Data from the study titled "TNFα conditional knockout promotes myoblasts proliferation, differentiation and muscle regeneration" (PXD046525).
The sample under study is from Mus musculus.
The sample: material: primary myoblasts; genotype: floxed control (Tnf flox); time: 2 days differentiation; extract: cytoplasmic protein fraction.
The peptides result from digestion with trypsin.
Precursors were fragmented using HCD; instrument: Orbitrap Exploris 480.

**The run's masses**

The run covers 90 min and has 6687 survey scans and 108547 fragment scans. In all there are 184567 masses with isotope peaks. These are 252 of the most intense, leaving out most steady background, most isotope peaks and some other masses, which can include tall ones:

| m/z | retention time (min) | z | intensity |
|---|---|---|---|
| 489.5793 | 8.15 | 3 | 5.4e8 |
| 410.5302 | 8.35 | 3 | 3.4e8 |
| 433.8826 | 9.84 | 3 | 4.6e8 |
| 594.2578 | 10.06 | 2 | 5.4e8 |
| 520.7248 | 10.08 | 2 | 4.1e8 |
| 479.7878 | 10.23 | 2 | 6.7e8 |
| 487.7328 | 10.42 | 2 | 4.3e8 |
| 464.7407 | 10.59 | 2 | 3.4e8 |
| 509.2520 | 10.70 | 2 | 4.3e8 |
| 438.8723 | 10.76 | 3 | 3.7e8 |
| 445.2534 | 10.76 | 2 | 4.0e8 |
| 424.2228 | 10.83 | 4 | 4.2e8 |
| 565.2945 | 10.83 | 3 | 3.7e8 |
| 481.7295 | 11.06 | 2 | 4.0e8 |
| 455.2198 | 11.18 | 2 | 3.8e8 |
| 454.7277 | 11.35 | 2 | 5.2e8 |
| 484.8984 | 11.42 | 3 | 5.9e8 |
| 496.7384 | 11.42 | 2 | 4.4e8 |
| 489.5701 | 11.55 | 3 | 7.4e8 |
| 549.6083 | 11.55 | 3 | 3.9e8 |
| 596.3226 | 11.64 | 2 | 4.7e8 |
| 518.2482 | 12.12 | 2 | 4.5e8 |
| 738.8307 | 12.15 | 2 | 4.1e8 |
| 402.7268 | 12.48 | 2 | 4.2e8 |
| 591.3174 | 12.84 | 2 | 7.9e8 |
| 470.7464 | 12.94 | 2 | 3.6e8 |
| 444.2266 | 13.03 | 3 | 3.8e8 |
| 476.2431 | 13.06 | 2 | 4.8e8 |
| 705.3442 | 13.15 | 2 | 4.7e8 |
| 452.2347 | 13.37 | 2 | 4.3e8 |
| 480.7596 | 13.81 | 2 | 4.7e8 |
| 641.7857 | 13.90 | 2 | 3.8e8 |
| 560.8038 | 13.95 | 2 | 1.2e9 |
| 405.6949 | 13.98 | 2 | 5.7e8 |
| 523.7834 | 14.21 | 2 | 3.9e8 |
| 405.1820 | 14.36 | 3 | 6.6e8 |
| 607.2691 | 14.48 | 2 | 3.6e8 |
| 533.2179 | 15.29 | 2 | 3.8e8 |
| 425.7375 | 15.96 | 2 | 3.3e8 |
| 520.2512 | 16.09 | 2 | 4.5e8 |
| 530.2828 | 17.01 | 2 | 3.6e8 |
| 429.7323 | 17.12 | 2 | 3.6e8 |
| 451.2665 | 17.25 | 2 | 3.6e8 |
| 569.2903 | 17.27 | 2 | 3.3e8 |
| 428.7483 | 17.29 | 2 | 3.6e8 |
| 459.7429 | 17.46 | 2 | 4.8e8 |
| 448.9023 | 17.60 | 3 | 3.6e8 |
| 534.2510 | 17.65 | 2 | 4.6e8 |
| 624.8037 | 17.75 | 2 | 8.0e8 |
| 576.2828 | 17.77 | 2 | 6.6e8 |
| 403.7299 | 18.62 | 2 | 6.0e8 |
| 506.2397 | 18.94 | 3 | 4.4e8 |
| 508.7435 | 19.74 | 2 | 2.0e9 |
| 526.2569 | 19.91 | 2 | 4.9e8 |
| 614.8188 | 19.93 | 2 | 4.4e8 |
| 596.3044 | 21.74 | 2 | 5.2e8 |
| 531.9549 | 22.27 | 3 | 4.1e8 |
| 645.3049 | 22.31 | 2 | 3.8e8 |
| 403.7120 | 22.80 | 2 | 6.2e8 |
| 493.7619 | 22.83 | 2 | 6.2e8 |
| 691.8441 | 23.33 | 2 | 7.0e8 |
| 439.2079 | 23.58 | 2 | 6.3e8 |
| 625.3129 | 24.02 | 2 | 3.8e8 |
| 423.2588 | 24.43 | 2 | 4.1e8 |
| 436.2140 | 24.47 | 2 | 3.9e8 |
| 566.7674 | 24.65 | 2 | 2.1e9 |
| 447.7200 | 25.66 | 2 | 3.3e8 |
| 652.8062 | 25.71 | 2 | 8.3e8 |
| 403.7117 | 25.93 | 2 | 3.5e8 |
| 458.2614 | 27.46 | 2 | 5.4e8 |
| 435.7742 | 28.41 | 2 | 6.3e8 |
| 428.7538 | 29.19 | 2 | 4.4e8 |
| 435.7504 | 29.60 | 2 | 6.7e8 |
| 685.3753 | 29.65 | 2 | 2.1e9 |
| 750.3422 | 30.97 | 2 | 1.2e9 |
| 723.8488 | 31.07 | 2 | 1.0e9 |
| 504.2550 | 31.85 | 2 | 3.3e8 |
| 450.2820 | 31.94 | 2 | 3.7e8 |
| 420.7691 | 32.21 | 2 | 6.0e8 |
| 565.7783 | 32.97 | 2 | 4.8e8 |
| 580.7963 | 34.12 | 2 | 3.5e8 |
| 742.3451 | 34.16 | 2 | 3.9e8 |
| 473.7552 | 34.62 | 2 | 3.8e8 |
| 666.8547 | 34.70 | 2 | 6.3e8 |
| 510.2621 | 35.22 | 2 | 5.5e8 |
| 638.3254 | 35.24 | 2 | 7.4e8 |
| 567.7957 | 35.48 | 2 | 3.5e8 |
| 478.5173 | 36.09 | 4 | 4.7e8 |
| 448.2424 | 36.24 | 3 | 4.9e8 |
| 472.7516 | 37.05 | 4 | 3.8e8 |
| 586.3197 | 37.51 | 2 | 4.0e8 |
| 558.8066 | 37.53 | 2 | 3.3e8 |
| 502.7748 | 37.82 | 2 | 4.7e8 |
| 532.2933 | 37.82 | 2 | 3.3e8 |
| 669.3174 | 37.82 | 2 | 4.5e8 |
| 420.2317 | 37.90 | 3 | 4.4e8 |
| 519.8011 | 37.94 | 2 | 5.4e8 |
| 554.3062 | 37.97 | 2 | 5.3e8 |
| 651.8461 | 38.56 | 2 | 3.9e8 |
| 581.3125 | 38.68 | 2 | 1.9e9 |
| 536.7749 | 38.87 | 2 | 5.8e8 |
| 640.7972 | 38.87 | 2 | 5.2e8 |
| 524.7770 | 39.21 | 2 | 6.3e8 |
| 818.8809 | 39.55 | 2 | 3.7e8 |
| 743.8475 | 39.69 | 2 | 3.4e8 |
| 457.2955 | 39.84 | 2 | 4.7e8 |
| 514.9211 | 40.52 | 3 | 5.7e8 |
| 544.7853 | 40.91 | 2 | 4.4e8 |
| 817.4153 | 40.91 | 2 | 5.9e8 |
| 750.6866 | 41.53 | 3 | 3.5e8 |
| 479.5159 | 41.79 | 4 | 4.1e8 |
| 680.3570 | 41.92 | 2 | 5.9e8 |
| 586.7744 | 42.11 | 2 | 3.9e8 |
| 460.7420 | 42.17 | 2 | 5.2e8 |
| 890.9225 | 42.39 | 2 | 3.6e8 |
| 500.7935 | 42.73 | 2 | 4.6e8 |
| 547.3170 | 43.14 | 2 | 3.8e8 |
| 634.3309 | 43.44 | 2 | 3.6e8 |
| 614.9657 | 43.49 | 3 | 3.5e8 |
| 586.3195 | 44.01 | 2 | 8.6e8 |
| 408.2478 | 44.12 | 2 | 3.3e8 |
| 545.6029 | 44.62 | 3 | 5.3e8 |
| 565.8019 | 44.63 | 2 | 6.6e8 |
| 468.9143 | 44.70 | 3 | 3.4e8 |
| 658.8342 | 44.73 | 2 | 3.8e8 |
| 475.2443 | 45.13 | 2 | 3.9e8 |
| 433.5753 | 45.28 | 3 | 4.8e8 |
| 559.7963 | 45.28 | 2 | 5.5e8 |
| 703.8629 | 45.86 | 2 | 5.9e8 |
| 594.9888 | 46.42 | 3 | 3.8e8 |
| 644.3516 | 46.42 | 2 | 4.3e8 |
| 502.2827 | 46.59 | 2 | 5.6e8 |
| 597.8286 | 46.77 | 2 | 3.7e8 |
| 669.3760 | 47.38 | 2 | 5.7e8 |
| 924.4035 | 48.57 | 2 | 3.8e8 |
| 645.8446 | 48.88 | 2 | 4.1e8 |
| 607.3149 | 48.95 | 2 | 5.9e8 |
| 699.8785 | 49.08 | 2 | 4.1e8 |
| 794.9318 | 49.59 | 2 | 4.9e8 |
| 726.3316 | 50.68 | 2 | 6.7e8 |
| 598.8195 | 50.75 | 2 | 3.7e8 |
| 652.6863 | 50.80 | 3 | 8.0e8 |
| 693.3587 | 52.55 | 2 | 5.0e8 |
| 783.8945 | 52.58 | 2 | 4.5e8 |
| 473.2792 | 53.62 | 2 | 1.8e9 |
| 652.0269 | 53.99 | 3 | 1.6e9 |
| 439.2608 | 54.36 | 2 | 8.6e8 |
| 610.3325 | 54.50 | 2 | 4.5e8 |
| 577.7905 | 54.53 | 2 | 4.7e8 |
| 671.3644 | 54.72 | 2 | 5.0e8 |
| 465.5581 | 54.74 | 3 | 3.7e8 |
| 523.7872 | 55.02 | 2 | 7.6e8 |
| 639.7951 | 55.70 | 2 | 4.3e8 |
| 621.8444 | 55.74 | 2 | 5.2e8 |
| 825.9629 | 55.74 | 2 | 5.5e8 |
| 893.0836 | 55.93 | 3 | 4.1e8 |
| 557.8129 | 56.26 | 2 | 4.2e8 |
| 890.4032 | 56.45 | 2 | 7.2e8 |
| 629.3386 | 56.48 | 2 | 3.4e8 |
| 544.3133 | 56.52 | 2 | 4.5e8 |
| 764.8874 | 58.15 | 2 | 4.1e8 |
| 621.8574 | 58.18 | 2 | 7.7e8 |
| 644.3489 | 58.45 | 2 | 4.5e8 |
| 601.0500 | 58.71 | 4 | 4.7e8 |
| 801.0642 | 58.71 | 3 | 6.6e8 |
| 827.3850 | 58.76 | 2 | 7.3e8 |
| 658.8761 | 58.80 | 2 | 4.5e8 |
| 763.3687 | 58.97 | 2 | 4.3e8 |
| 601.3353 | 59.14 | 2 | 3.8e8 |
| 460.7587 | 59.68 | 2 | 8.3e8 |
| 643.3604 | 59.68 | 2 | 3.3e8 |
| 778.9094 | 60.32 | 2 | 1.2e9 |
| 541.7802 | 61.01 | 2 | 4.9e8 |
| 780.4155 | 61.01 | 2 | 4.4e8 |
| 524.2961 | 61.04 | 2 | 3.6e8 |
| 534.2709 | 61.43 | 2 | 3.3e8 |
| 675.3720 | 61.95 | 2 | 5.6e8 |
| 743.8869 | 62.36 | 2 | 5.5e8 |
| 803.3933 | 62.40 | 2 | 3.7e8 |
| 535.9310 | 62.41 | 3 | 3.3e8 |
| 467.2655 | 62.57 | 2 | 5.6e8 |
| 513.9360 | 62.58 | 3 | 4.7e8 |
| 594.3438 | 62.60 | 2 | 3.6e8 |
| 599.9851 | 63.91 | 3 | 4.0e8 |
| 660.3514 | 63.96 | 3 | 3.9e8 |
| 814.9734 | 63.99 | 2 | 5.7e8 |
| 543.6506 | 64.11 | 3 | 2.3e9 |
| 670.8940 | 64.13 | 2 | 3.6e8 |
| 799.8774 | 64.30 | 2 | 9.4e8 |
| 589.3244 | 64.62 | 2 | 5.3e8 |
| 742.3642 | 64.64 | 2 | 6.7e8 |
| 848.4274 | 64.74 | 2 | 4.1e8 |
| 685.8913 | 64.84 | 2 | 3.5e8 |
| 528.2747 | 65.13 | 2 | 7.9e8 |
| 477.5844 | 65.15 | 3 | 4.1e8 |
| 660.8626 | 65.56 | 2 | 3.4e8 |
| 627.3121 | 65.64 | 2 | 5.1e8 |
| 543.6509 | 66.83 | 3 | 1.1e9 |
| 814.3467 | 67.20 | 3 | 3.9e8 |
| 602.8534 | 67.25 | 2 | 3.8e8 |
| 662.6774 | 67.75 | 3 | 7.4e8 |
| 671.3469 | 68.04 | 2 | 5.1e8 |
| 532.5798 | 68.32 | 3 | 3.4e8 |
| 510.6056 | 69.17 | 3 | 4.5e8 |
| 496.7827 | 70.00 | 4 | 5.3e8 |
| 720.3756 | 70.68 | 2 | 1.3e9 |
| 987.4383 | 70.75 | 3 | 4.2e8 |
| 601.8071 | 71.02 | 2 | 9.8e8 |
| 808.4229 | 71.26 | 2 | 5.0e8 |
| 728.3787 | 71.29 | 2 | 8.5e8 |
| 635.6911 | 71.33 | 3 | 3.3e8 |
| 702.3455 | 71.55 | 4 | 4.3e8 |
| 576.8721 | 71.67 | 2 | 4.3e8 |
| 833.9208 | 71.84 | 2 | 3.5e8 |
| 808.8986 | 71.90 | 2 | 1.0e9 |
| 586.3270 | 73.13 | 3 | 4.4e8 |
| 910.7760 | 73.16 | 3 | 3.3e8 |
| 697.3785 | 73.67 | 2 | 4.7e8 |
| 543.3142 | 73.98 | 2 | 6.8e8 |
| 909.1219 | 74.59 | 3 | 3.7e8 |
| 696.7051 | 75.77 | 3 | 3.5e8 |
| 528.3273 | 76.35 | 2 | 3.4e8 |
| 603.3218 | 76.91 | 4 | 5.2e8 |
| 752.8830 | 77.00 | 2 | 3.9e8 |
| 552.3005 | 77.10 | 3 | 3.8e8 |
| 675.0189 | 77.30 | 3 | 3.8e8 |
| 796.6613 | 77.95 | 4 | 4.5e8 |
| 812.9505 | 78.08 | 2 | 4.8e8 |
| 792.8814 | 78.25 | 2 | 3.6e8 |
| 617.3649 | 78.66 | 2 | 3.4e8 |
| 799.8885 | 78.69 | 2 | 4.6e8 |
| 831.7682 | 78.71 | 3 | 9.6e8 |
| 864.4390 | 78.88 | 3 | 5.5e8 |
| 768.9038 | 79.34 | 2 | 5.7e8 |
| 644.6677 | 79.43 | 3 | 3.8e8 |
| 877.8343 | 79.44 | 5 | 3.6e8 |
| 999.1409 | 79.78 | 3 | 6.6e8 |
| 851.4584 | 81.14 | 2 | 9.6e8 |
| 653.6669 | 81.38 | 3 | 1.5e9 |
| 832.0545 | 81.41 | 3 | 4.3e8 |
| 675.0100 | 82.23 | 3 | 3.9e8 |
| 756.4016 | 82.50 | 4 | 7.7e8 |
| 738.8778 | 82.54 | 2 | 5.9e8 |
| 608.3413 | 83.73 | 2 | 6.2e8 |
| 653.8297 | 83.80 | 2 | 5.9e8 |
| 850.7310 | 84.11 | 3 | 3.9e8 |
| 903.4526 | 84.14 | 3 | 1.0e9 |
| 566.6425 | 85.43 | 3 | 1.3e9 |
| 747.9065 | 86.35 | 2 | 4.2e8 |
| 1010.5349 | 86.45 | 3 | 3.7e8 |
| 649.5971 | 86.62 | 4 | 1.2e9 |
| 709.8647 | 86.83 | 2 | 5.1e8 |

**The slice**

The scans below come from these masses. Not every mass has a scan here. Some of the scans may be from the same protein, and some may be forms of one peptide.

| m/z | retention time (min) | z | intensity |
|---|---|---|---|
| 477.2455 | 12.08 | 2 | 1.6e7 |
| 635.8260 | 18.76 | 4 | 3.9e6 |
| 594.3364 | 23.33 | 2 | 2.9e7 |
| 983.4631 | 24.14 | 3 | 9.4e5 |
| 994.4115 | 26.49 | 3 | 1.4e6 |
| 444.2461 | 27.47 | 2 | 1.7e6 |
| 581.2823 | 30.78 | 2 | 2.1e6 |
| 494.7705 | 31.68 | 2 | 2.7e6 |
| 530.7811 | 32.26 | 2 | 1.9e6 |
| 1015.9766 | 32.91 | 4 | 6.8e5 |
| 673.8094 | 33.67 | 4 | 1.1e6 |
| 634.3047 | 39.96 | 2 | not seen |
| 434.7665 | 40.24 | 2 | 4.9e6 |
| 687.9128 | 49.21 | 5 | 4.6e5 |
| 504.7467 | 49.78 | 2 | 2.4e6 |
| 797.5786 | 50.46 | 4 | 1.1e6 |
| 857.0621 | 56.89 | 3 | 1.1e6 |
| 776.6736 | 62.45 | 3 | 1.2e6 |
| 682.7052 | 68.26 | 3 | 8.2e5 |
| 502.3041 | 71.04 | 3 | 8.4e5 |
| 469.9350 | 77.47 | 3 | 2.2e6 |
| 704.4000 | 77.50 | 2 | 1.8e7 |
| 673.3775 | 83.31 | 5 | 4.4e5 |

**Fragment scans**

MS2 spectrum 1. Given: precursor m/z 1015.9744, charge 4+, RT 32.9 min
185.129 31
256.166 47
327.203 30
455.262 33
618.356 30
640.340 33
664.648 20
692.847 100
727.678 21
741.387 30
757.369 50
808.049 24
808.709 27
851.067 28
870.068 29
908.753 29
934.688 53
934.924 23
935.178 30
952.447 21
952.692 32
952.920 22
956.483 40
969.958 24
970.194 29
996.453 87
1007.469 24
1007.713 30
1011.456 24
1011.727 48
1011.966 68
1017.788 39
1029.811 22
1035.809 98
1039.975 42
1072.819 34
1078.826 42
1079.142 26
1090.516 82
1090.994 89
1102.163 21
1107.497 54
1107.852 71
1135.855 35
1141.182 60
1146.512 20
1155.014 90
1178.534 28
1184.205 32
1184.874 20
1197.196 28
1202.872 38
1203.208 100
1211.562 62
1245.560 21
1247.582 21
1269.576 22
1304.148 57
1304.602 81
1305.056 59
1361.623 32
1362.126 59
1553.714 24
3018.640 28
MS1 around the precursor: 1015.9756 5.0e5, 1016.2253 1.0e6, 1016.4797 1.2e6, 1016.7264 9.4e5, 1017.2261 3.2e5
ID: LAAAQGQTSQGPTQDGGALETSPHEDEPRGDEPDVASVSR, probability 90%
Marked peaks: 185.129 [b2] | 256.166 [b3] | 327.203 [b4] | 455.262 [b5] | 618.356 [y6] | 640.340 [b7] | 664.648 [y18+++] | 692.847 [y13++] | 741.387 [b8] | 757.369 [y14++] | 808.049 [y22+++] | 956.483 [b10] | 996.453 [y18++] | 1011.456 [prec-H2O++++] | 1011.727 [prec-NH3++++] | 1035.809 [y30+++] | 1039.975 [y19++] | 1090.516 [y20++] | 1107.497 [y32+++] | 1141.182 [y33+++] | 1146.512 [y21-NH3++] | 1155.014 [y21++] | 1202.872 [y35+++] | 1203.208 [y35+++ 13C] | 1211.562 [y22++] | 1245.560 [y36+++] | 1361.623 [y26++] | 1362.126 [y26++ 13C]

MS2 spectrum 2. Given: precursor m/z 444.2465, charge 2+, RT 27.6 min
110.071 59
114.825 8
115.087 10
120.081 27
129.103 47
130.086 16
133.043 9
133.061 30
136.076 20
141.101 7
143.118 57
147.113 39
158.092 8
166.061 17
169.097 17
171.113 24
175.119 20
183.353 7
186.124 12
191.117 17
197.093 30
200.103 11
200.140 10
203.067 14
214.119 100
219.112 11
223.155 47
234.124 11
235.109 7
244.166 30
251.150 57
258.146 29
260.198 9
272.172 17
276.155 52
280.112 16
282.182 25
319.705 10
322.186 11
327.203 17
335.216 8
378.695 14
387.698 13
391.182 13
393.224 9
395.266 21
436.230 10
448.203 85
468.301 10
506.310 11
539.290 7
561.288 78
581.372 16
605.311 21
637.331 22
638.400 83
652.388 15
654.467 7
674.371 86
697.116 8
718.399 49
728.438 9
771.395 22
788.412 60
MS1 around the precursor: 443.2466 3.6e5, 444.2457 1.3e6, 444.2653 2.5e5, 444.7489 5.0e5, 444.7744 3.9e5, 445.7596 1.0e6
ID: VNLLGDEK, probability 99%
Marked peaks: 129.103 [y1-H2O] | 130.086 [y1-NH3] | 147.113 [y1] | 186.124 [a2] | 197.093 [b2-NH3] | 214.119 [b2] | 258.146 [y2-H2O] | 276.155 [y2] | 327.203 [b3] | 391.182 [y3] | 448.203 [y4] | 561.288 [y5] | 674.371 [y6] | 771.395 [y7-NH3] | 788.412 [y7]

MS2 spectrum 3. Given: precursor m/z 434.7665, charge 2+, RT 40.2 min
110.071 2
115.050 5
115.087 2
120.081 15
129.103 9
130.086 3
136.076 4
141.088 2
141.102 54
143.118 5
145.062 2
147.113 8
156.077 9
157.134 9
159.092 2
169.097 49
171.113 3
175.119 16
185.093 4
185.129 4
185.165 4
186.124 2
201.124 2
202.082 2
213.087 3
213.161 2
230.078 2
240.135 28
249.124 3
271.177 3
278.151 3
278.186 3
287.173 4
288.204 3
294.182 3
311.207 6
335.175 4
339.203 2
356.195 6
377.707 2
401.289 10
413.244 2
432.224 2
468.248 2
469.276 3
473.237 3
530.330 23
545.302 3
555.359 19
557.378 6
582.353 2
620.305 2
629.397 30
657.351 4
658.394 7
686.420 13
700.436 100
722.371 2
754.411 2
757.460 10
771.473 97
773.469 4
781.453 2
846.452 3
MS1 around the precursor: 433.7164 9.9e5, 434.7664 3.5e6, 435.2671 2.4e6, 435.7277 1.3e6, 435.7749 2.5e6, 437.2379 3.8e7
ID: PAAVELLR, probability 99%
Marked peaks: 141.102 [a2] | 143.118 [AV-CO internal] | 169.097 [b2] | 171.113 [AV internal] | 175.119 [y1] | 240.135 [b3] | 271.177 [y2-NH3] | 288.204 [y2] | 311.207 [a4] | 339.203 [b4] | 401.289 [y3] | 468.248 [b5] | 530.330 [y4] | 629.397 [y5] | 700.436 [y6] | 771.473 [y7]

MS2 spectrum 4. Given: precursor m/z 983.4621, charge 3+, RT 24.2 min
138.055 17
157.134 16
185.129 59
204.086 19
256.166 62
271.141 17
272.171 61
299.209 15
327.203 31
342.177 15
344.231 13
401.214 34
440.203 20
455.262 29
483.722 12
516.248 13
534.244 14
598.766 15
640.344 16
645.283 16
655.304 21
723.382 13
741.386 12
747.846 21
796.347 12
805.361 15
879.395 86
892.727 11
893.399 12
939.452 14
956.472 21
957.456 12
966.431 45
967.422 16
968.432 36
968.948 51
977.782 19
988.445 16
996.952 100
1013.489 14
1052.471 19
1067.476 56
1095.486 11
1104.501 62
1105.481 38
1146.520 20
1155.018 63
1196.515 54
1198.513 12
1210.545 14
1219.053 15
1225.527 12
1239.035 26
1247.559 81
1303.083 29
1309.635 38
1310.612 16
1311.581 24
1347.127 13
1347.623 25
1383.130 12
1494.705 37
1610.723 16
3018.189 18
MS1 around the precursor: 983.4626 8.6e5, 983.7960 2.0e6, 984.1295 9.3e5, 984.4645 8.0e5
Relative to scan 1, this peptide measures about 1112.50 Da lighter. Recurring here: scan 1's b2, b3, b4, b5, b7, b8 and b10. Shifted by that mass, divided by the ion's charge: scan 1's y18++ to 440.203 (y7++ here), y19++ to 483.722 (y8++ here), y21++ to 598.766 (y10++ here), y22++ to 655.304 (y11++ here), y26++ to 805.361 (y15++ here).
ID: LAAAQGQTSQGPTQDGGALETSPHEDEPR, probability 99%
Marked peaks: 157.134 [a2] | 185.129 [b2] | 256.166 [b3] | 271.141 [AAQ internal] | 272.171 [y2] | 299.209 [a4] | 327.203 [b4] | 342.177 [AAAQ internal] | 401.214 [y3] | 440.203 [y7++] | 455.262 [b5] | 483.722 [y8++] | 516.248 [y4] | 534.244 [y9++] | 598.766 [y10++] | 640.344 [b7] | 645.283 [y5] | 655.304 [y11++] | 723.382 [b8-H2O] | 741.386 [b8] | 747.846 [y14++] | 796.347 [y15-H2O++] | 805.361 [y15++] | 879.395 [y7] | 939.452 [b10-NH3] | 956.472 [b10] | 966.431 [y8] | 968.432 [y18++] | 977.782 [prec-NH3+++] | 988.445 [y19-NH3++] | 996.952 [y19++] | 1013.489 [b11] | 1052.471 [y20-NH3++] | 1067.476 [y9] | 1095.486 [y21-H2O++] | 1104.501 [y21++] | 1146.520 [y22-NH3++] | 1155.018 [y22++] | 1196.515 [y10] | 1210.545 [y23-NH3++] | 1219.053 [y23++] | 1239.035 [y24-NH3++] | 1247.559 [y24++] | 1303.083 [y25-NH3++] | 1311.581 [y25++] | 1347.127 [y26++] | 1347.623 [y26++ 13C] | 1494.705 [y14]

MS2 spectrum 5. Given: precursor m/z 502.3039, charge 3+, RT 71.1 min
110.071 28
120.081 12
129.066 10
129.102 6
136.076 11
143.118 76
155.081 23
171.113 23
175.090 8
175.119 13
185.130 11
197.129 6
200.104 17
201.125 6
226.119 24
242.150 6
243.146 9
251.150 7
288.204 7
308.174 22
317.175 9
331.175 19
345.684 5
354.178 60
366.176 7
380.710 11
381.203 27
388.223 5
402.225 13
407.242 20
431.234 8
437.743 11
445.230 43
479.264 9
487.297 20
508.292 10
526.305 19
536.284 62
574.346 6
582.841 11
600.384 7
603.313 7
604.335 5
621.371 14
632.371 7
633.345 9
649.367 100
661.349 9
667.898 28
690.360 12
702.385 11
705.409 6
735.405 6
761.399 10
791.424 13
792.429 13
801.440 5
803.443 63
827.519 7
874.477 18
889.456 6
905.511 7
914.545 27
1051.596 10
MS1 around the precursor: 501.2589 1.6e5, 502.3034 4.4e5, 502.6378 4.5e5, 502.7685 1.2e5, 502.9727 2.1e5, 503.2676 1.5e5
ID: GIAVLHSNLLQALR, probability 99%
Marked peaks: 110.071 [imm(H)] | 143.118 [a2] | 171.113 [b2] | 175.119 [y1] | 242.150 [b3] | 288.204 [y2] | 487.297 [y4] | 526.305 [y9++] | 582.841 [y10++] | 600.384 [y5] | 632.371 [y11++] | 667.898 [y12++] | 792.429 [b8] | 827.519 [y7] | 905.511 [b9] | 914.545 [y8] | 1051.596 [y9]

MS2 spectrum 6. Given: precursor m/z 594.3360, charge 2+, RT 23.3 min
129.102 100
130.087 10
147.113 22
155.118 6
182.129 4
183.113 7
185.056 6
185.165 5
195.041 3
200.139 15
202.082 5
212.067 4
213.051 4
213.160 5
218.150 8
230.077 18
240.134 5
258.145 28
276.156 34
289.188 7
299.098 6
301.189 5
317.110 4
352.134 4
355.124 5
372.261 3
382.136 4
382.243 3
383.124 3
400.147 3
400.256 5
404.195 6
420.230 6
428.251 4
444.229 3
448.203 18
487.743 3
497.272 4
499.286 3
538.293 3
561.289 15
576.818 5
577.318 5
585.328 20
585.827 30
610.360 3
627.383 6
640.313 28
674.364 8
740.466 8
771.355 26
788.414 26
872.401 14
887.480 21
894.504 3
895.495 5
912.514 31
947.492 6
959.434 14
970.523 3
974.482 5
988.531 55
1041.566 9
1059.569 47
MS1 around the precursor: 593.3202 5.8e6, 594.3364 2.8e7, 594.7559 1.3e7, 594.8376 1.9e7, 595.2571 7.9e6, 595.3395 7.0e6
Relative to scan 2, this peptide measures about 300.18 Da heavier. Recurring here: that scan's y1, y2, y4, y5 and y7. Moved by the same mass: scan 2's b3 to 627.383 (b6 here).
ID: KATVNLLGDEK, probability 99%
Marked peaks: 129.102 [y1-H2O] | 130.087 [y1-NH3] | 147.113 [y1] | 182.129 [b2-H2O] | 183.113 [b2-NH3] | 200.139 [b2] | 258.145 [y2-H2O] | 276.156 [y2] | 301.189 [b3] | 372.261 [a4] | 382.243 [b4-H2O] | 400.256 [b4] | 428.251 [TVNL internal] | 448.203 [y4] | 497.272 [b5-NH3] | 561.289 [y5] | 585.328 [prec-H2O++] | 585.827 [prec-NH3++] | 610.360 [b6-NH3] | 627.383 [b6] | 740.466 [b7] | 788.414 [y7] | 887.480 [y8] | 894.504 [b9-H2O] | 895.495 [b9-NH3] | 912.514 [b9] | 970.523 [y9-H2O] | 988.531 [y9] | 1041.566 [b10] | 1059.569 [y10]
Another precursor seems to contribute: DNSTMGYMAAK [z=2] - 218.150 [y2] | 230.077 [b2] | 289.188 [y3] | 317.110 [b3] | 420.230 [y4] | 640.313 [y6] | 771.355 [y7] | 872.401 [y8] | 959.434 [y9]

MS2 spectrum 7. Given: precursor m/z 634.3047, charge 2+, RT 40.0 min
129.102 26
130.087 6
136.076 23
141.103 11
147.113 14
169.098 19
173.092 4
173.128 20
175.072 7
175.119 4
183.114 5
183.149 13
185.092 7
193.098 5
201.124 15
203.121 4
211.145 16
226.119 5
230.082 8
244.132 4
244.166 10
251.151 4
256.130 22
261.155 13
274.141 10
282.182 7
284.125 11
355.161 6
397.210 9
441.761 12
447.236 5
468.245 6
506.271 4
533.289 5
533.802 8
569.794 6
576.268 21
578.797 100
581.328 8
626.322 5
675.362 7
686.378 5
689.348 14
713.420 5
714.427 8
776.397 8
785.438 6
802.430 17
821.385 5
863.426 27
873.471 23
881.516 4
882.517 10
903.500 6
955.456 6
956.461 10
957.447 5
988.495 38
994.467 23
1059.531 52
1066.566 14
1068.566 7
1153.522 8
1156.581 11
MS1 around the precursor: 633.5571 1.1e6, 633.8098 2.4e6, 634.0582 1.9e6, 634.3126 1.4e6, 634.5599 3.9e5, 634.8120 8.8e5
ID: SSVMSTVEWNK, probability 99%
Marked peaks: 129.102 [y1-H2O] | 130.087 [y1-NH3] | 147.113 [y1] | 175.072 [b2] | 244.132 [y2-NH3] | 256.130 [b3-H2O] | 261.155 [y2] | 274.141 [b3] | 447.236 [y3] | 776.397 [y6] | 863.426 [y7] | 994.467 [y8]

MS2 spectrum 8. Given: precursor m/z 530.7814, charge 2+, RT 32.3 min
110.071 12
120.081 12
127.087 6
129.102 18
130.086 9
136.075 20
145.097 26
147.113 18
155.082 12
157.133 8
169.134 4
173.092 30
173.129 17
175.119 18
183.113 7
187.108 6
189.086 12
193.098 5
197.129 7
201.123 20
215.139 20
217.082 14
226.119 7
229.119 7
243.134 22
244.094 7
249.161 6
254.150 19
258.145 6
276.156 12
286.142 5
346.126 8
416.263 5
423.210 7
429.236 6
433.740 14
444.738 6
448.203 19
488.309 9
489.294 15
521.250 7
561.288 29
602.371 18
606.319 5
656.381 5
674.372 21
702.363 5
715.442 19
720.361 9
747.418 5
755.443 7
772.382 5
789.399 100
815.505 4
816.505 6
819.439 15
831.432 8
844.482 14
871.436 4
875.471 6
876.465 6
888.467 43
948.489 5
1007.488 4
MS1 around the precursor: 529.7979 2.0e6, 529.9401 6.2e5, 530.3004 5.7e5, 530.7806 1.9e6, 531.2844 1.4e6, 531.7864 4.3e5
Relative to scan 6, the neutral mass is about 127.11 Da lighter. Shared peaks include that scan's y1, y2, y4 and y5.
ID: ATVN(+0.98)LLGDEK, probability 99%
Marked peaks: 129.102 [y1-H2O] | 130.086 [y1-NH3] | 145.097 [a2] | 147.113 [y1] | 155.082 [b2-H2O] | 173.092 [b2] | 173.129 [TV-CO internal] | 183.113 [TV-H2O internal] | 201.123 [TV internal] | 229.119 [N(+0.98)L internal] | 254.150 [b3-H2O] | 258.145 [y2-H2O] | 276.156 [y2] | 286.142 [LGD internal] | 429.236 [TVN(+0.98)L internal] | 444.738 [y8++] | 448.203 [y4] | 561.288 [y5] | 674.372 [y6] | 789.399 [y7] | 871.436 [y8-NH3] | 888.467 [y8]

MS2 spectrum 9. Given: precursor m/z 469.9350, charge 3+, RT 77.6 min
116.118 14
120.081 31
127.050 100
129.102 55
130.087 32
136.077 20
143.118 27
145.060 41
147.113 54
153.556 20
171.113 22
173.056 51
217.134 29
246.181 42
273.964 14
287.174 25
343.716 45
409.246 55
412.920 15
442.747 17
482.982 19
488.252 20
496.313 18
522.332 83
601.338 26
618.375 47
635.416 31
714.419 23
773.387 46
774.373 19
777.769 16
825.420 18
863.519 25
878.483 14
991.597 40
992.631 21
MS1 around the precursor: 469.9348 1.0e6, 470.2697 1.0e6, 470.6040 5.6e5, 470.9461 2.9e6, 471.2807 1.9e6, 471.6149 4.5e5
ID: GDPFKDIILYVK, probability 99%
Marked peaks: 120.081 [imm(F)] | 129.102 [y1-H2O] | 130.087 [y1-NH3] | 136.077 [imm(Y)] | 145.060 [a2] | 147.113 [y1] | 173.056 [b2] | 246.181 [y2] | 409.246 [y3] | 488.252 [DPFK internal] | 496.313 [y8++] | 522.332 [y4] | 601.338 [PFKDI internal] | 618.375 [y10++] | 635.416 [y5] | 714.419 [PFKDII internal] | 773.387 [b7] | 863.519 [y7]

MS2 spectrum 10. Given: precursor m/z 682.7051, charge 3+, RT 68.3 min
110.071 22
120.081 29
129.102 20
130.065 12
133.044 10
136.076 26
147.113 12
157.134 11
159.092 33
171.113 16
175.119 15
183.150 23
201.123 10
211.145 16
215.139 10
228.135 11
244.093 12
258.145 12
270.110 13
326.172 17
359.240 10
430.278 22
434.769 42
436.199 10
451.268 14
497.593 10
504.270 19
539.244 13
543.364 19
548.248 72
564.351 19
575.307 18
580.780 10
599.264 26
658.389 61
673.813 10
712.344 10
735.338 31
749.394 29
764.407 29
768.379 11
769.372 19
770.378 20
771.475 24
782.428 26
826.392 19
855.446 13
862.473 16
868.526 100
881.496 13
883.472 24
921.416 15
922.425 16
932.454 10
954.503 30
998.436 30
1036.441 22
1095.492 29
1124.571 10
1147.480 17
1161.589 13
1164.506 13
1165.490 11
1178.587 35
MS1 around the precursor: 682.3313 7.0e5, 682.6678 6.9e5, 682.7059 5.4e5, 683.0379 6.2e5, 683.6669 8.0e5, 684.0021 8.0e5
ID: VAEIHQALNSDPIDLAALR, probability 99%
Marked peaks: 110.071 [imm(H)] | 171.113 [b2] | 175.119 [y1] | 326.172 [DPI internal] | 359.240 [y3] | 430.278 [y4] | 434.769 [y8++] | 543.364 [y5] | 658.389 [y6] | 749.394 [b7] | 771.475 [y7] | 862.473 [b8] | 868.526 [y8] | 1178.587 [b11]
Another precursor seems to contribute: LTHVISMVQDWC(+57.02)ALDEK [z=3] - 147.113 [y1] | 215.139 [b2] | 451.268 [b4] | 504.270 [y4] | 564.351 [b5] | 575.307 [y5] | 735.338 [y6] | 782.428 [b7] | 881.496 [b8] | 921.416 [y7] | 1036.441 [y8] | 1124.571 [b10] | 1164.506 [y9]

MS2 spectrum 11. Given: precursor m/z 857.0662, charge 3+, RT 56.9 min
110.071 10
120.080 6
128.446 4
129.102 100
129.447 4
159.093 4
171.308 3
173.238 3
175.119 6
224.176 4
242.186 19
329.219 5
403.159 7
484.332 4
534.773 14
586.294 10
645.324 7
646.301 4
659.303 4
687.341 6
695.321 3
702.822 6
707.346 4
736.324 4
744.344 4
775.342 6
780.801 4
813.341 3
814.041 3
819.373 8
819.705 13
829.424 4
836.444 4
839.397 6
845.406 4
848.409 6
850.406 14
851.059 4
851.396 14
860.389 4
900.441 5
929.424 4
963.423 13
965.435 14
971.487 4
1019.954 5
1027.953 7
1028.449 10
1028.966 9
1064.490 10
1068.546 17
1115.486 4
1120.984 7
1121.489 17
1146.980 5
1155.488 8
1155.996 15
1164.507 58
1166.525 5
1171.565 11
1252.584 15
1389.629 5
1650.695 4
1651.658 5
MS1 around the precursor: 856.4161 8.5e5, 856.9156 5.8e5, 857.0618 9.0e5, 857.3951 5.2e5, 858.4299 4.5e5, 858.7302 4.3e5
ID: LKSWEFQTC(+57.02)HSTVDYTTFYR, probability 99%
Marked peaks: 110.071 [imm(H)] | 120.080 [imm(F)] | 159.093 [imm(W)] | 175.119 [y1] | 224.176 [b2-H2O] | 242.186 [b2] | 329.219 [b3] | 403.159 [SWE internal] | 586.294 [y4] | 659.303 [b10++] | 687.341 [y5] | 695.321 [y11++] | 702.822 [b11++] | 744.344 [b12-H2O++] | 775.342 [y12++] | 819.373 [y19+++] | 819.705 [y19+++ 13C] | 850.406 [y6] | 851.059 [prec-H2O+++] | 851.396 [prec-NH3+++] | 860.389 [b14++] | 963.423 [y15++] | 965.435 [y7] | 1027.953 [y16++] | 1028.449 [y16++ 13C] | 1064.490 [y8] | 1120.984 [y17++] | 1121.489 [y17++ 13C] | 1155.488 [y18-H2O++] | 1155.996 [y18-NH3++] | 1164.507 [y18++] | 1252.584 [y10] | 1389.629 [y11] | 1650.695 [y13]

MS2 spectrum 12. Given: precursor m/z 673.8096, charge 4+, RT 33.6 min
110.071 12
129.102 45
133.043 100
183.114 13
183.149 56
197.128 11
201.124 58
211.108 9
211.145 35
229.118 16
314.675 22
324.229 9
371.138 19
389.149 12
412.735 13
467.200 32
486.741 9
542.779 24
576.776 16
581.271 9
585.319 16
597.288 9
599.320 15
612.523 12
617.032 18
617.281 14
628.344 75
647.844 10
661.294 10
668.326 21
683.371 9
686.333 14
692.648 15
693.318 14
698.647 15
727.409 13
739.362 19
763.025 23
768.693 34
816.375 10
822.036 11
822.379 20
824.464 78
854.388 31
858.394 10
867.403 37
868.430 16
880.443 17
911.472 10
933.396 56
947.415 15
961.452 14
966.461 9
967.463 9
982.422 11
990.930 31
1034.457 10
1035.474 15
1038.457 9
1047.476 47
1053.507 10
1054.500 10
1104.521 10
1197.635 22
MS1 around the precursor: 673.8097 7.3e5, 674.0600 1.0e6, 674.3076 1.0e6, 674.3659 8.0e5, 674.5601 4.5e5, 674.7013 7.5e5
ID: EVC(+57.02)PILSC(+57.02)PQHLSHTPSGQC(+57.02)C(+57.02)PK, probability 90%
Marked peaks: 110.071 [imm(H)] | 129.102 [y1-H2O] | 133.043 [imm(C(cam))] | 201.124 [a2] | 211.108 [b2-H2O] | 229.118 [b2] | 324.229 [PIL internal] | 371.138 [b3-H2O] | 389.149 [b3] | 467.200 [y8++] | 576.776 [y20++++] | 581.271 [b5-H2O] | 661.294 [b11++] | 698.647 [y18+++] | 768.693 [y20+++] | 822.036 [y21+++] | 858.394 [y15-H2O++] | 867.403 [y15++] | 933.396 [y8] | 947.415 [y16++] | 982.422 [y17-NH3++] | 990.930 [y17++] | 1034.457 [y9] | 1038.457 [b9-H2O] | 1047.476 [y18++]
Another precursor seems to contribute: VDQSLHTNASLDAASEYAK [z=3] - 597.288 [y5] | 668.326 [y6] | 739.362 [y7] | 854.388 [y8] | 966.461 [b9] | 1054.500 [y10]

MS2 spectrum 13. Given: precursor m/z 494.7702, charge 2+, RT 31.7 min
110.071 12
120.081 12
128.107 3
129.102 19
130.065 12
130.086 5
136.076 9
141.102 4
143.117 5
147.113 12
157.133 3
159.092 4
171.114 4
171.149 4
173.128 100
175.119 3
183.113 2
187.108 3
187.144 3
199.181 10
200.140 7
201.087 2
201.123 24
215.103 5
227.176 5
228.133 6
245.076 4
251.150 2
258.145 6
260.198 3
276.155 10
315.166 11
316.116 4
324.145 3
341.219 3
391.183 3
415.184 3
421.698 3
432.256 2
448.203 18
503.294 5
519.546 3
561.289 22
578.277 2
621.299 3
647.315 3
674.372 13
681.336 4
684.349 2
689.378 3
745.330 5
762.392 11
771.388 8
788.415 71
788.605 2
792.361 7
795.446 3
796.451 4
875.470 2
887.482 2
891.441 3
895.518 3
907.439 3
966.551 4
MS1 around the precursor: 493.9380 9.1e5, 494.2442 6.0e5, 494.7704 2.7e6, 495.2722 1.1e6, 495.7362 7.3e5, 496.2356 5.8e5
Relative to scan 2, the neutral mass is about 101.05 Da heavier. Recurring here: that scan's y1, y2, y3, y4, y5, y6 and y7. Moved by the same mass: that scan's b2 to 315.166 (b3 here).
ID: TVNLLGDEK, probability 99%
Marked peaks: 129.102 [y1-H2O] | 130.086 [y1-NH3] | 143.117 [LG-CO internal] | 147.113 [y1] | 171.114 [LG internal] | 173.128 [a2] | 183.113 [b2-H2O] | 199.181 [LL-CO internal] | 200.140 [NL-CO internal] | 201.123 [b2] | 227.176 [LL internal] | 228.133 [NL internal] | 245.076 [DE internal] | 258.145 [y2-H2O] | 276.155 [y2] | 315.166 [b3] | 341.219 [NLL internal] | 391.183 [y3] | 415.184 [LGDE internal] | 448.203 [y4] | 561.289 [y5] | 674.372 [y6] | 771.388 [y7-NH3] | 788.415 [y7] | 887.482 [y8]

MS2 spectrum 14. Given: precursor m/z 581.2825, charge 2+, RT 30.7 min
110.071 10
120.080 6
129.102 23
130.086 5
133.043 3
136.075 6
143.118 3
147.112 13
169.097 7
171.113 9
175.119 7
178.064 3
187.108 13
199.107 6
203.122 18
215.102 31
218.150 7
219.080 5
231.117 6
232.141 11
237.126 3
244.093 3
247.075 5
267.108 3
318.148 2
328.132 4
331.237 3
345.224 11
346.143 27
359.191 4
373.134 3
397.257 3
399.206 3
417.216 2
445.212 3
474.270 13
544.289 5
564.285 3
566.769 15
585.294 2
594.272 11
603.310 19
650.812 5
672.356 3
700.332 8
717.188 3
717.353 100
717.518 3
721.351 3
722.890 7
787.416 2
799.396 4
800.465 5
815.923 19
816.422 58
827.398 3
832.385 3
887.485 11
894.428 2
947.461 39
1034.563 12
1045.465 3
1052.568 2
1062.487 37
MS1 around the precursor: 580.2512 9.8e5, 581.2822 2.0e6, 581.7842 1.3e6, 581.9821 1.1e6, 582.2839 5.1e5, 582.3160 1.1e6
ID: VDMVNEEIGR, probability 99%
Marked peaks: 143.118 [IG-CO internal] | 171.113 [IG internal] | 175.119 [y1] | 187.108 [a2] | 203.122 [MV-CO internal] | 215.102 [b2] | 219.080 [DM-CO internal] | 231.117 [MV internal] | 232.141 [y2] | 244.093 [NE internal] | 247.075 [DM internal] | 318.148 [a3] | 328.132 [b3-H2O] | 345.224 [y3] | 346.143 [b3] | 373.134 [NEE internal] | 417.216 [a4] | 445.212 [b4] | 474.270 [y4] | 585.294 [y5-H2O] | 603.310 [y5] | 700.332 [y6-NH3] | 717.353 [y6] | 799.396 [y7-NH3] | 816.422 [y7] | 947.461 [y8] | 1045.465 [y9-NH3] | 1062.487 [y9]

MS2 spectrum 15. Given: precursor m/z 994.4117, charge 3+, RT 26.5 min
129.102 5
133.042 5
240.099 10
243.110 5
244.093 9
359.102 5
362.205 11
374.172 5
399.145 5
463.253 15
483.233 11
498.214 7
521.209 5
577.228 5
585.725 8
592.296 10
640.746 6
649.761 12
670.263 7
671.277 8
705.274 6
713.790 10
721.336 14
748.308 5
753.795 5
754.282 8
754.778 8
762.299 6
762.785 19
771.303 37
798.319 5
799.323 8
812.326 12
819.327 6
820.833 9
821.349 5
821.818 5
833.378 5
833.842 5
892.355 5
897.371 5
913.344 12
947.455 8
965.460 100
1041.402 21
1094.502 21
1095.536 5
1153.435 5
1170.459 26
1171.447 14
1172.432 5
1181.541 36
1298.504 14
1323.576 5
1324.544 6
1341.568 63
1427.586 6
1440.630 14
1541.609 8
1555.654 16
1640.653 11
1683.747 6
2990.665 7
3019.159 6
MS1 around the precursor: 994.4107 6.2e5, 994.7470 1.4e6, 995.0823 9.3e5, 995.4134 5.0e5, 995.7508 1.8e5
ID: TC(+57.02)HVGDENQEQQDVC(+57.02)SEPFEETSQK, probability 99%
Marked peaks: 129.102 [y1-H2O] | 133.042 [imm(C(cam))] | 243.110 [NQ internal] | 244.093 [EN internal] | 362.205 [y3] | 374.172 [EPF internal] | 399.145 [b3] | 463.253 [y4] | 483.233 [y8++] | 498.214 [b4] | 521.209 [b9++] | 585.725 [b10++] | 592.296 [y5] | 640.746 [b11-H2O++] | 649.761 [b11++] | 670.263 [b6] | 671.277 [y11++] | 705.274 [b12-NH3++] | 713.790 [b12++] | 721.336 [y6] | 762.299 [b13-H2O++] | 762.785 [b13-NH3++] | 771.303 [b13++] | 812.326 [b14-NH3++] | 820.833 [b14++] | 833.842 [y14-NH3++] | 897.371 [y15-H2O++] | 913.344 [b8] | 947.455 [y8-H2O] | 965.460 [y8] | 1041.402 [b9] | 1094.502 [y9] | 1153.435 [b10-NH3] | 1170.459 [b10] | 1181.541 [y10] | 1298.504 [b11] | 1323.576 [y11-H2O] | 1324.544 [y11-NH3] | 1341.568 [y11] | 1440.630 [y12] | 1541.609 [b13] | 1555.654 [y13] | 1640.653 [b14] | 1683.747 [y14]

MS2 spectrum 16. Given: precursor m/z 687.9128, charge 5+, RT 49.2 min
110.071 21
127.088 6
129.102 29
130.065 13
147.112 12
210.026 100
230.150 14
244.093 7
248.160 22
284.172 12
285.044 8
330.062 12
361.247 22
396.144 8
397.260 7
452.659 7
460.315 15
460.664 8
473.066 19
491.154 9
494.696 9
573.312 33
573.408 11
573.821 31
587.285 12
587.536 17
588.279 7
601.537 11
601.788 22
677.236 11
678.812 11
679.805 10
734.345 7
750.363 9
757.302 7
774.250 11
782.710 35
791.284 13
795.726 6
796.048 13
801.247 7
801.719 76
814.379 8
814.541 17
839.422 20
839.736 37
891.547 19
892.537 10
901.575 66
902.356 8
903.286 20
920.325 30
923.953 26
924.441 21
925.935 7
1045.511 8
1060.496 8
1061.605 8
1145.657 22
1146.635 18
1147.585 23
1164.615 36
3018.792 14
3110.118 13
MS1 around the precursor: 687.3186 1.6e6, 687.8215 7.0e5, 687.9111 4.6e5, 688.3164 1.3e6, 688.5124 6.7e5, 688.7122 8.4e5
ID: TC(+57.02)DNWNEIGPC(+57.02)NKPC(+57.02)IAGC(+57.02)HC(+57.02)PANLVLHK, probability 90%
Marked peaks: 110.071 [imm(H)] | 129.102 [y1-H2O] | 147.112 [y1] | 284.172 [y2] | 397.260 [y3] | 491.154 [b4] | 677.236 [b5] | 750.363 [y19+++] | 774.250 [b6-NH3] | 782.710 [y20+++] | 791.284 [b6] | 801.719 [y21+++] | 839.422 [y22+++] | 891.547 [y8] | 903.286 [b7-NH3] | 920.325 [b7] | 923.953 [y16++]

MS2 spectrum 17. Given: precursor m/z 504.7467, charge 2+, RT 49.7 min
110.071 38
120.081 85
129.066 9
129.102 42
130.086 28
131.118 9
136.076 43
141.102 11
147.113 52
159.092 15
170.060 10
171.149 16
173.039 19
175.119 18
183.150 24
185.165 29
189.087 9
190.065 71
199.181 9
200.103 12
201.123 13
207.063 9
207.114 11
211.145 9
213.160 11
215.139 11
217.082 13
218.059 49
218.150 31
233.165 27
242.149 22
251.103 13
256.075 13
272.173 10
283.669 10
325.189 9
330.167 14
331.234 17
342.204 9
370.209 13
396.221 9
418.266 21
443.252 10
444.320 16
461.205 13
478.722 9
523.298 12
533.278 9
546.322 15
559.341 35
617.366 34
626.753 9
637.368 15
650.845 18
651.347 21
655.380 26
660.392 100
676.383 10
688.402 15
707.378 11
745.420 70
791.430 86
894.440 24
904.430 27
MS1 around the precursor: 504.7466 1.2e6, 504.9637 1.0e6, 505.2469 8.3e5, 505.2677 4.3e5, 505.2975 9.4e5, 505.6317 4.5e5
ID: NCMTDLLAK, probability 99%
Marked peaks: 129.102 [y1-H2O] | 130.086 [y1-NH3] | 147.113 [y1] | 190.065 [a2] | 201.123 [y2-NH3] | 218.059 [b2] | 218.150 [y2] | 330.167 [TDL internal] | 331.234 [y3] | 342.204 [DLL internal] | 396.221 [y7++] | 443.252 [TDLL internal] | 444.320 [y4] | 461.205 [MTDL internal] | 559.341 [y5] | 660.392 [y6] | 791.430 [y7] | 894.440 [y8]

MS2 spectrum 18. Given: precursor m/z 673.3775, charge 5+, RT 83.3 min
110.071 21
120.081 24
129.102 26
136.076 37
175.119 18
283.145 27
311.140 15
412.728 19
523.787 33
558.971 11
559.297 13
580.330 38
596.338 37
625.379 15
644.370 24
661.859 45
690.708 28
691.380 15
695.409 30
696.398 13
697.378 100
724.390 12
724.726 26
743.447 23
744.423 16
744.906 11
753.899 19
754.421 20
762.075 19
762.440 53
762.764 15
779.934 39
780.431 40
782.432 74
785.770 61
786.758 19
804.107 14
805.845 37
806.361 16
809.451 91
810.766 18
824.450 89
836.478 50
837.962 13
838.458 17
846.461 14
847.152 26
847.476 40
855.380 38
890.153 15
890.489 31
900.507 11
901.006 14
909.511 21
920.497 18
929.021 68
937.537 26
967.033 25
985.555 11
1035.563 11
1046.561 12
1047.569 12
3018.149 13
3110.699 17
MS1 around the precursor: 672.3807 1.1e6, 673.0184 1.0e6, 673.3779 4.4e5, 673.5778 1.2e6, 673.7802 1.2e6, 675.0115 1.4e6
ID: KPLQEVEIAAITHGALQGLAYLHFHSLIHR, probability 99%
Marked peaks: 110.071 [imm(H)] | 120.081 [imm(F)] | 136.076 [imm(Y)] | 175.119 [y1] | 412.728 [b7++] | 523.787 [y8++] | 580.330 [y9++] | 596.338 [b5] | 625.379 [y5] | 661.859 [y10++] | 690.708 [y18+++] | 695.409 [b6] | 697.378 [y11++] | 724.390 [y19+++] | 724.726 [y19+++ 13C] | 744.423 [b14++] | 744.906 [y12-H2O++] | 762.440 [y6] | 779.934 [b15++] | 780.431 [b15++ 13C] | 782.432 [y13++] | 785.770 [y21+++] | 809.451 [y22+++] | 824.450 [b7] | 836.478 [b16++] | 837.962 [y14-NH3++] | 838.458 [y14-NH3++ 13C] | 846.461 [y14++] | 847.152 [y23+++] | 890.153 [y24+++] | 890.489 [y24+++ 13C] | 900.507 [b17++] | 901.006 [b17++ 13C] | 909.511 [y7] | 920.497 [b8-NH3] | 929.021 [b18++] | 937.537 [b8] | 967.033 [y17++] | 985.555 [b19++] | 1035.563 [y18++] | 1046.561 [y8] | 1047.569 [y8 13C]

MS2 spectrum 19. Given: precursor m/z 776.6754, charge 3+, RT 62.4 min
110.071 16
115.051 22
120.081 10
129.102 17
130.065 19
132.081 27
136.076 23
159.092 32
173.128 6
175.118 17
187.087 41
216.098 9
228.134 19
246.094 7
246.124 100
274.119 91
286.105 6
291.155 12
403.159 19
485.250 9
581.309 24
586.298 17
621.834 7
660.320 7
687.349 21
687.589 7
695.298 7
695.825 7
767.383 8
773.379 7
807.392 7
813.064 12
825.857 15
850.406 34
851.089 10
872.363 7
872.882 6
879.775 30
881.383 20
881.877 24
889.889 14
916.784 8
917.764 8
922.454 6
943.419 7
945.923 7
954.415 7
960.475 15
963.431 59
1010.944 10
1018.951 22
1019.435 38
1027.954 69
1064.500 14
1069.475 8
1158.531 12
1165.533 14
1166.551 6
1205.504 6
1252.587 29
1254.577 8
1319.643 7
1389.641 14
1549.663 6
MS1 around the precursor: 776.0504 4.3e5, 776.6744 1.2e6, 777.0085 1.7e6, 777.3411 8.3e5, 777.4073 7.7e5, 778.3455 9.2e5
Relative to scan 11, this peptide measures about 241.17 Da lighter. Shared peaks include that scan's y4, y5, y6, y8, y10, y11, y15++ and y16++.
ID: SWEFQTC(+57.02)HSTVDYTTFYR, probability 99%
Marked peaks: 110.071 [imm(H)] | 120.081 [imm(F)] | 136.076 [imm(Y)] | 159.092 [imm(W)] | 175.118 [y1] | 246.124 [a2] | 274.119 [b2] | 403.159 [b3] | 485.250 [y3] | 586.298 [y4] | 687.349 [y5] | 825.857 [y13++] | 850.406 [y6] | 881.383 [y14-NH3++] | 881.877 [y14-NH3++ 13C] | 889.889 [y14++] | 954.415 [y15-H2O++] | 963.431 [y15++] | 1018.951 [y16-H2O++] | 1019.435 [y16-NH3++] | 1027.954 [y16++] | 1064.500 [y8] | 1165.533 [y9] | 1252.587 [y10] | 1389.641 [y11] | 1549.663 [y12]

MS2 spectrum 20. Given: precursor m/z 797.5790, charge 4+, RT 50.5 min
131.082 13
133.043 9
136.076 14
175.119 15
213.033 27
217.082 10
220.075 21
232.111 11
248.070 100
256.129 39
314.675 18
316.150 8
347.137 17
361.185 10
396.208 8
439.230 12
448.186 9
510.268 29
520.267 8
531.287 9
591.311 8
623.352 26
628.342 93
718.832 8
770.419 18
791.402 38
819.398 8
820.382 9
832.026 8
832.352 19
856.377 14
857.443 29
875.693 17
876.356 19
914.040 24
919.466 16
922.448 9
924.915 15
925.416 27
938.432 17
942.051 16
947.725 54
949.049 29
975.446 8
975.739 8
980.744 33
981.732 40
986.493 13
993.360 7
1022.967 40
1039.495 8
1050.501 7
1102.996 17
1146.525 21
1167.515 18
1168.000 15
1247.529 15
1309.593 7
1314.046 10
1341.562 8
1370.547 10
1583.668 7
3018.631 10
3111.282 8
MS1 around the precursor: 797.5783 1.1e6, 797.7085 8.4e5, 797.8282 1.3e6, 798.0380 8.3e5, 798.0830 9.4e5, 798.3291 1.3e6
ID: SC(+57.02)VTDMC(+57.02)EC(+57.02)PVHKNC(+57.02)YC(+57.02)ESFLAYTR, probability 99%
Marked peaks: 133.043 [imm(C(cam))] | 136.076 [imm(Y)] | 175.119 [y1] | 217.082 [TD internal] | 220.075 [a2] | 248.070 [b2] | 316.150 [VTD internal] | 347.137 [b3] | 439.230 [y3] | 448.186 [b4] | 510.268 [y4] | 623.352 [y5] | 770.419 [y6] | 832.026 [y19+++] | 856.377 [y13++] | 857.443 [y7] | 875.693 [y20+++] | 914.040 [y21+++] | 924.915 [y14++] | 925.416 [y14++ 13C] | 947.725 [y22+++] | 980.744 [y23+++] | 986.493 [y8] | 1022.967 [y16++] | 1102.996 [y17++] | 1146.525 [y9] | 1167.515 [y18++] | 1247.529 [y19++] | 1309.593 [y10] | 1370.547 [y21++] | 1583.668 [y12]

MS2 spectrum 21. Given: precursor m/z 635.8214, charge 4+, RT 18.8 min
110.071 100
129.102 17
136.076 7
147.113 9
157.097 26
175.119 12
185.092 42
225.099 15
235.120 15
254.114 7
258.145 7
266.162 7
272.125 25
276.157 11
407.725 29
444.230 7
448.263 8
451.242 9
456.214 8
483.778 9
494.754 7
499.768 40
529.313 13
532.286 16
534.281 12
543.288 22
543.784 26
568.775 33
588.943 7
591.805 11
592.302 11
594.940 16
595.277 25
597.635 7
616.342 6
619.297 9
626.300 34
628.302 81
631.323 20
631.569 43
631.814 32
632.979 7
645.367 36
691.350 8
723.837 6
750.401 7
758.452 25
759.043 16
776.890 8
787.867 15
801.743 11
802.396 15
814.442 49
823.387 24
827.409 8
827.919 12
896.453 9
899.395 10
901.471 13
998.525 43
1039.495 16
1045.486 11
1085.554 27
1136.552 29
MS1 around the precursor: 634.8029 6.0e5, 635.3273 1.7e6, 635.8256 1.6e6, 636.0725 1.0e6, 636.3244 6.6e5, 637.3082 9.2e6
ID: HKENLQHTQAEEEAHLLTQQR, probability 99%
Marked peaks: 110.071 [imm(H)] | 175.119 [y1] | 266.162 [b2] | 444.230 [b7++] | 448.263 [y7++] | 483.778 [y8++] | 494.754 [b8++] | 532.286 [y4] | 594.940 [b15+++] | 595.277 [b15+++ 13C] | 597.635 [y15+++] | 631.323 [prec-H2O++++] | 631.569 [prec-NH3++++] | 631.814 [prec-NH3++++ 13C] | 645.367 [y5] | 750.401 [b6] | 758.452 [y6] | 759.043 [y19+++] | 776.890 [y13++] | 787.867 [b13++] | 801.743 [y20+++] | 823.387 [b14++] | 827.409 [y14++]
Another precursor seems to contribute: SPSPSPTSPGSLR [z=2] - 185.092 [b2] | 272.125 [b3] | 456.214 [b5] | 529.313 [y5] | 616.342 [y6] | 814.442 [y8] | 998.525 [y10]

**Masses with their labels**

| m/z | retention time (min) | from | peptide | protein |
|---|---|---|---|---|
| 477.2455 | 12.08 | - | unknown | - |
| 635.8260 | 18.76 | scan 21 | HKENLQHTQAEEEAHLLTQQR | Taok3 |
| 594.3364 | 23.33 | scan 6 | KATVNLLGDEK | Reep5 |
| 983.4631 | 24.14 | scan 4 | LAAAQGQTSQGPTQDGGALETSPHEDEPR | Efl1 |
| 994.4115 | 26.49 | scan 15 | TC(+57.02)HVGDENQEQQDVC(+57.02)SEPFEETSQK | Efl1 |
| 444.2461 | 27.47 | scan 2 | VNLLGDEK | Reep5 |
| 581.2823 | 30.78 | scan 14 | VDMVNEEIGR | Efl1 |
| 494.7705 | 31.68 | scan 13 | TVNLLGDEK | Reep5 |
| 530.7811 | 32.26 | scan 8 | ATVN(+0.98)LLGDEK | Reep5 |
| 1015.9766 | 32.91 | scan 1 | LAAAQGQTSQGPTQDGGALETSPHEDEPRGDEPDVASVSR | Efl1 |
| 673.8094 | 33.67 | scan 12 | EVC(+57.02)PILSC(+57.02)PQHLSHTPSGQC(+57.02)C(+57.02)PK | Bmper |
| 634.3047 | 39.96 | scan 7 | SSVMSTVEWNK | Bzw1 |
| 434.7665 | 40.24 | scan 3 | PAAVELLR | Taok3 |
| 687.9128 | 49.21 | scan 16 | TC(+57.02)DNWNEIGPC(+57.02)NKPC(+57.02)IAGC(+57.02)HC(+57.02)PANLVLHK | Bmper |
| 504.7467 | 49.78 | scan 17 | NCMTDLLAK | Reep5 |
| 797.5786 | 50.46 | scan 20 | SC(+57.02)VTDMC(+57.02)EC(+57.02)PVHKNC(+57.02)YC(+57.02)ESFLAYTR | Bmper |
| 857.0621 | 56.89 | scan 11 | LKSWEFQTC(+57.02)HSTVDYTTFYR | Bmper |
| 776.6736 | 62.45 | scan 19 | SWEFQTC(+57.02)HSTVDYTTFYR | Bmper |
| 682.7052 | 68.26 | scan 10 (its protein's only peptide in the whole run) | VAEIHQALNSDPIDLAALR | Tbc1d20 (rests on one peptide) |
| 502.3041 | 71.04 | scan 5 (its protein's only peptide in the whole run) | GIAVLHSNLLQALR | Ifi44 (rests on one peptide) |
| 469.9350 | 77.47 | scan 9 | GDPFKDIILYVK | Bzw1 |
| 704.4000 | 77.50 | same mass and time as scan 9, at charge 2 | GDPFKDIILYVK | Bzw1 |
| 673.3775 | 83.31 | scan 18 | KPLQEVEIAAITHGALQGLAYLHFHSLIHR | Taok3 |

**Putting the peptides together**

- Scans 1, 4, 14 and 15: 4 peptides of Elongation factor-like GTPase 1 (Efl1, Q8C0D5). These scans cover residues 453-492, 702-711 and 928-952 of its 1127 residues.
- Scans 2, 6, 8, 13 and 17: 5 peptides of Receptor expression-enhancing protein (Reep5, G3X8R0). These scans cover residues 17-25 and 176-186 of its 189 residues.
- Scans 3, 18 and 21: 3 peptides of Serine/threonine-protein kinase TAO3 (Taok3, Q8BYC6). These scans cover residues 117-146, 266-273 and 585-605 of its 898 residues.
- Scans 7 and 9: 2 peptides of eIF5-mimic protein 2 (Bzw1, Q9CQC6). These scans cover residues 268-279 and 298-308 of its 419 residues.
- Scans 11, 12, 16, 19 and 20: 5 peptides of BMP-binding endothelial regulator protein (Bmper, Q8CJ69). These scans cover residues 201-223, 563-607 and 645-673 of its 685 residues.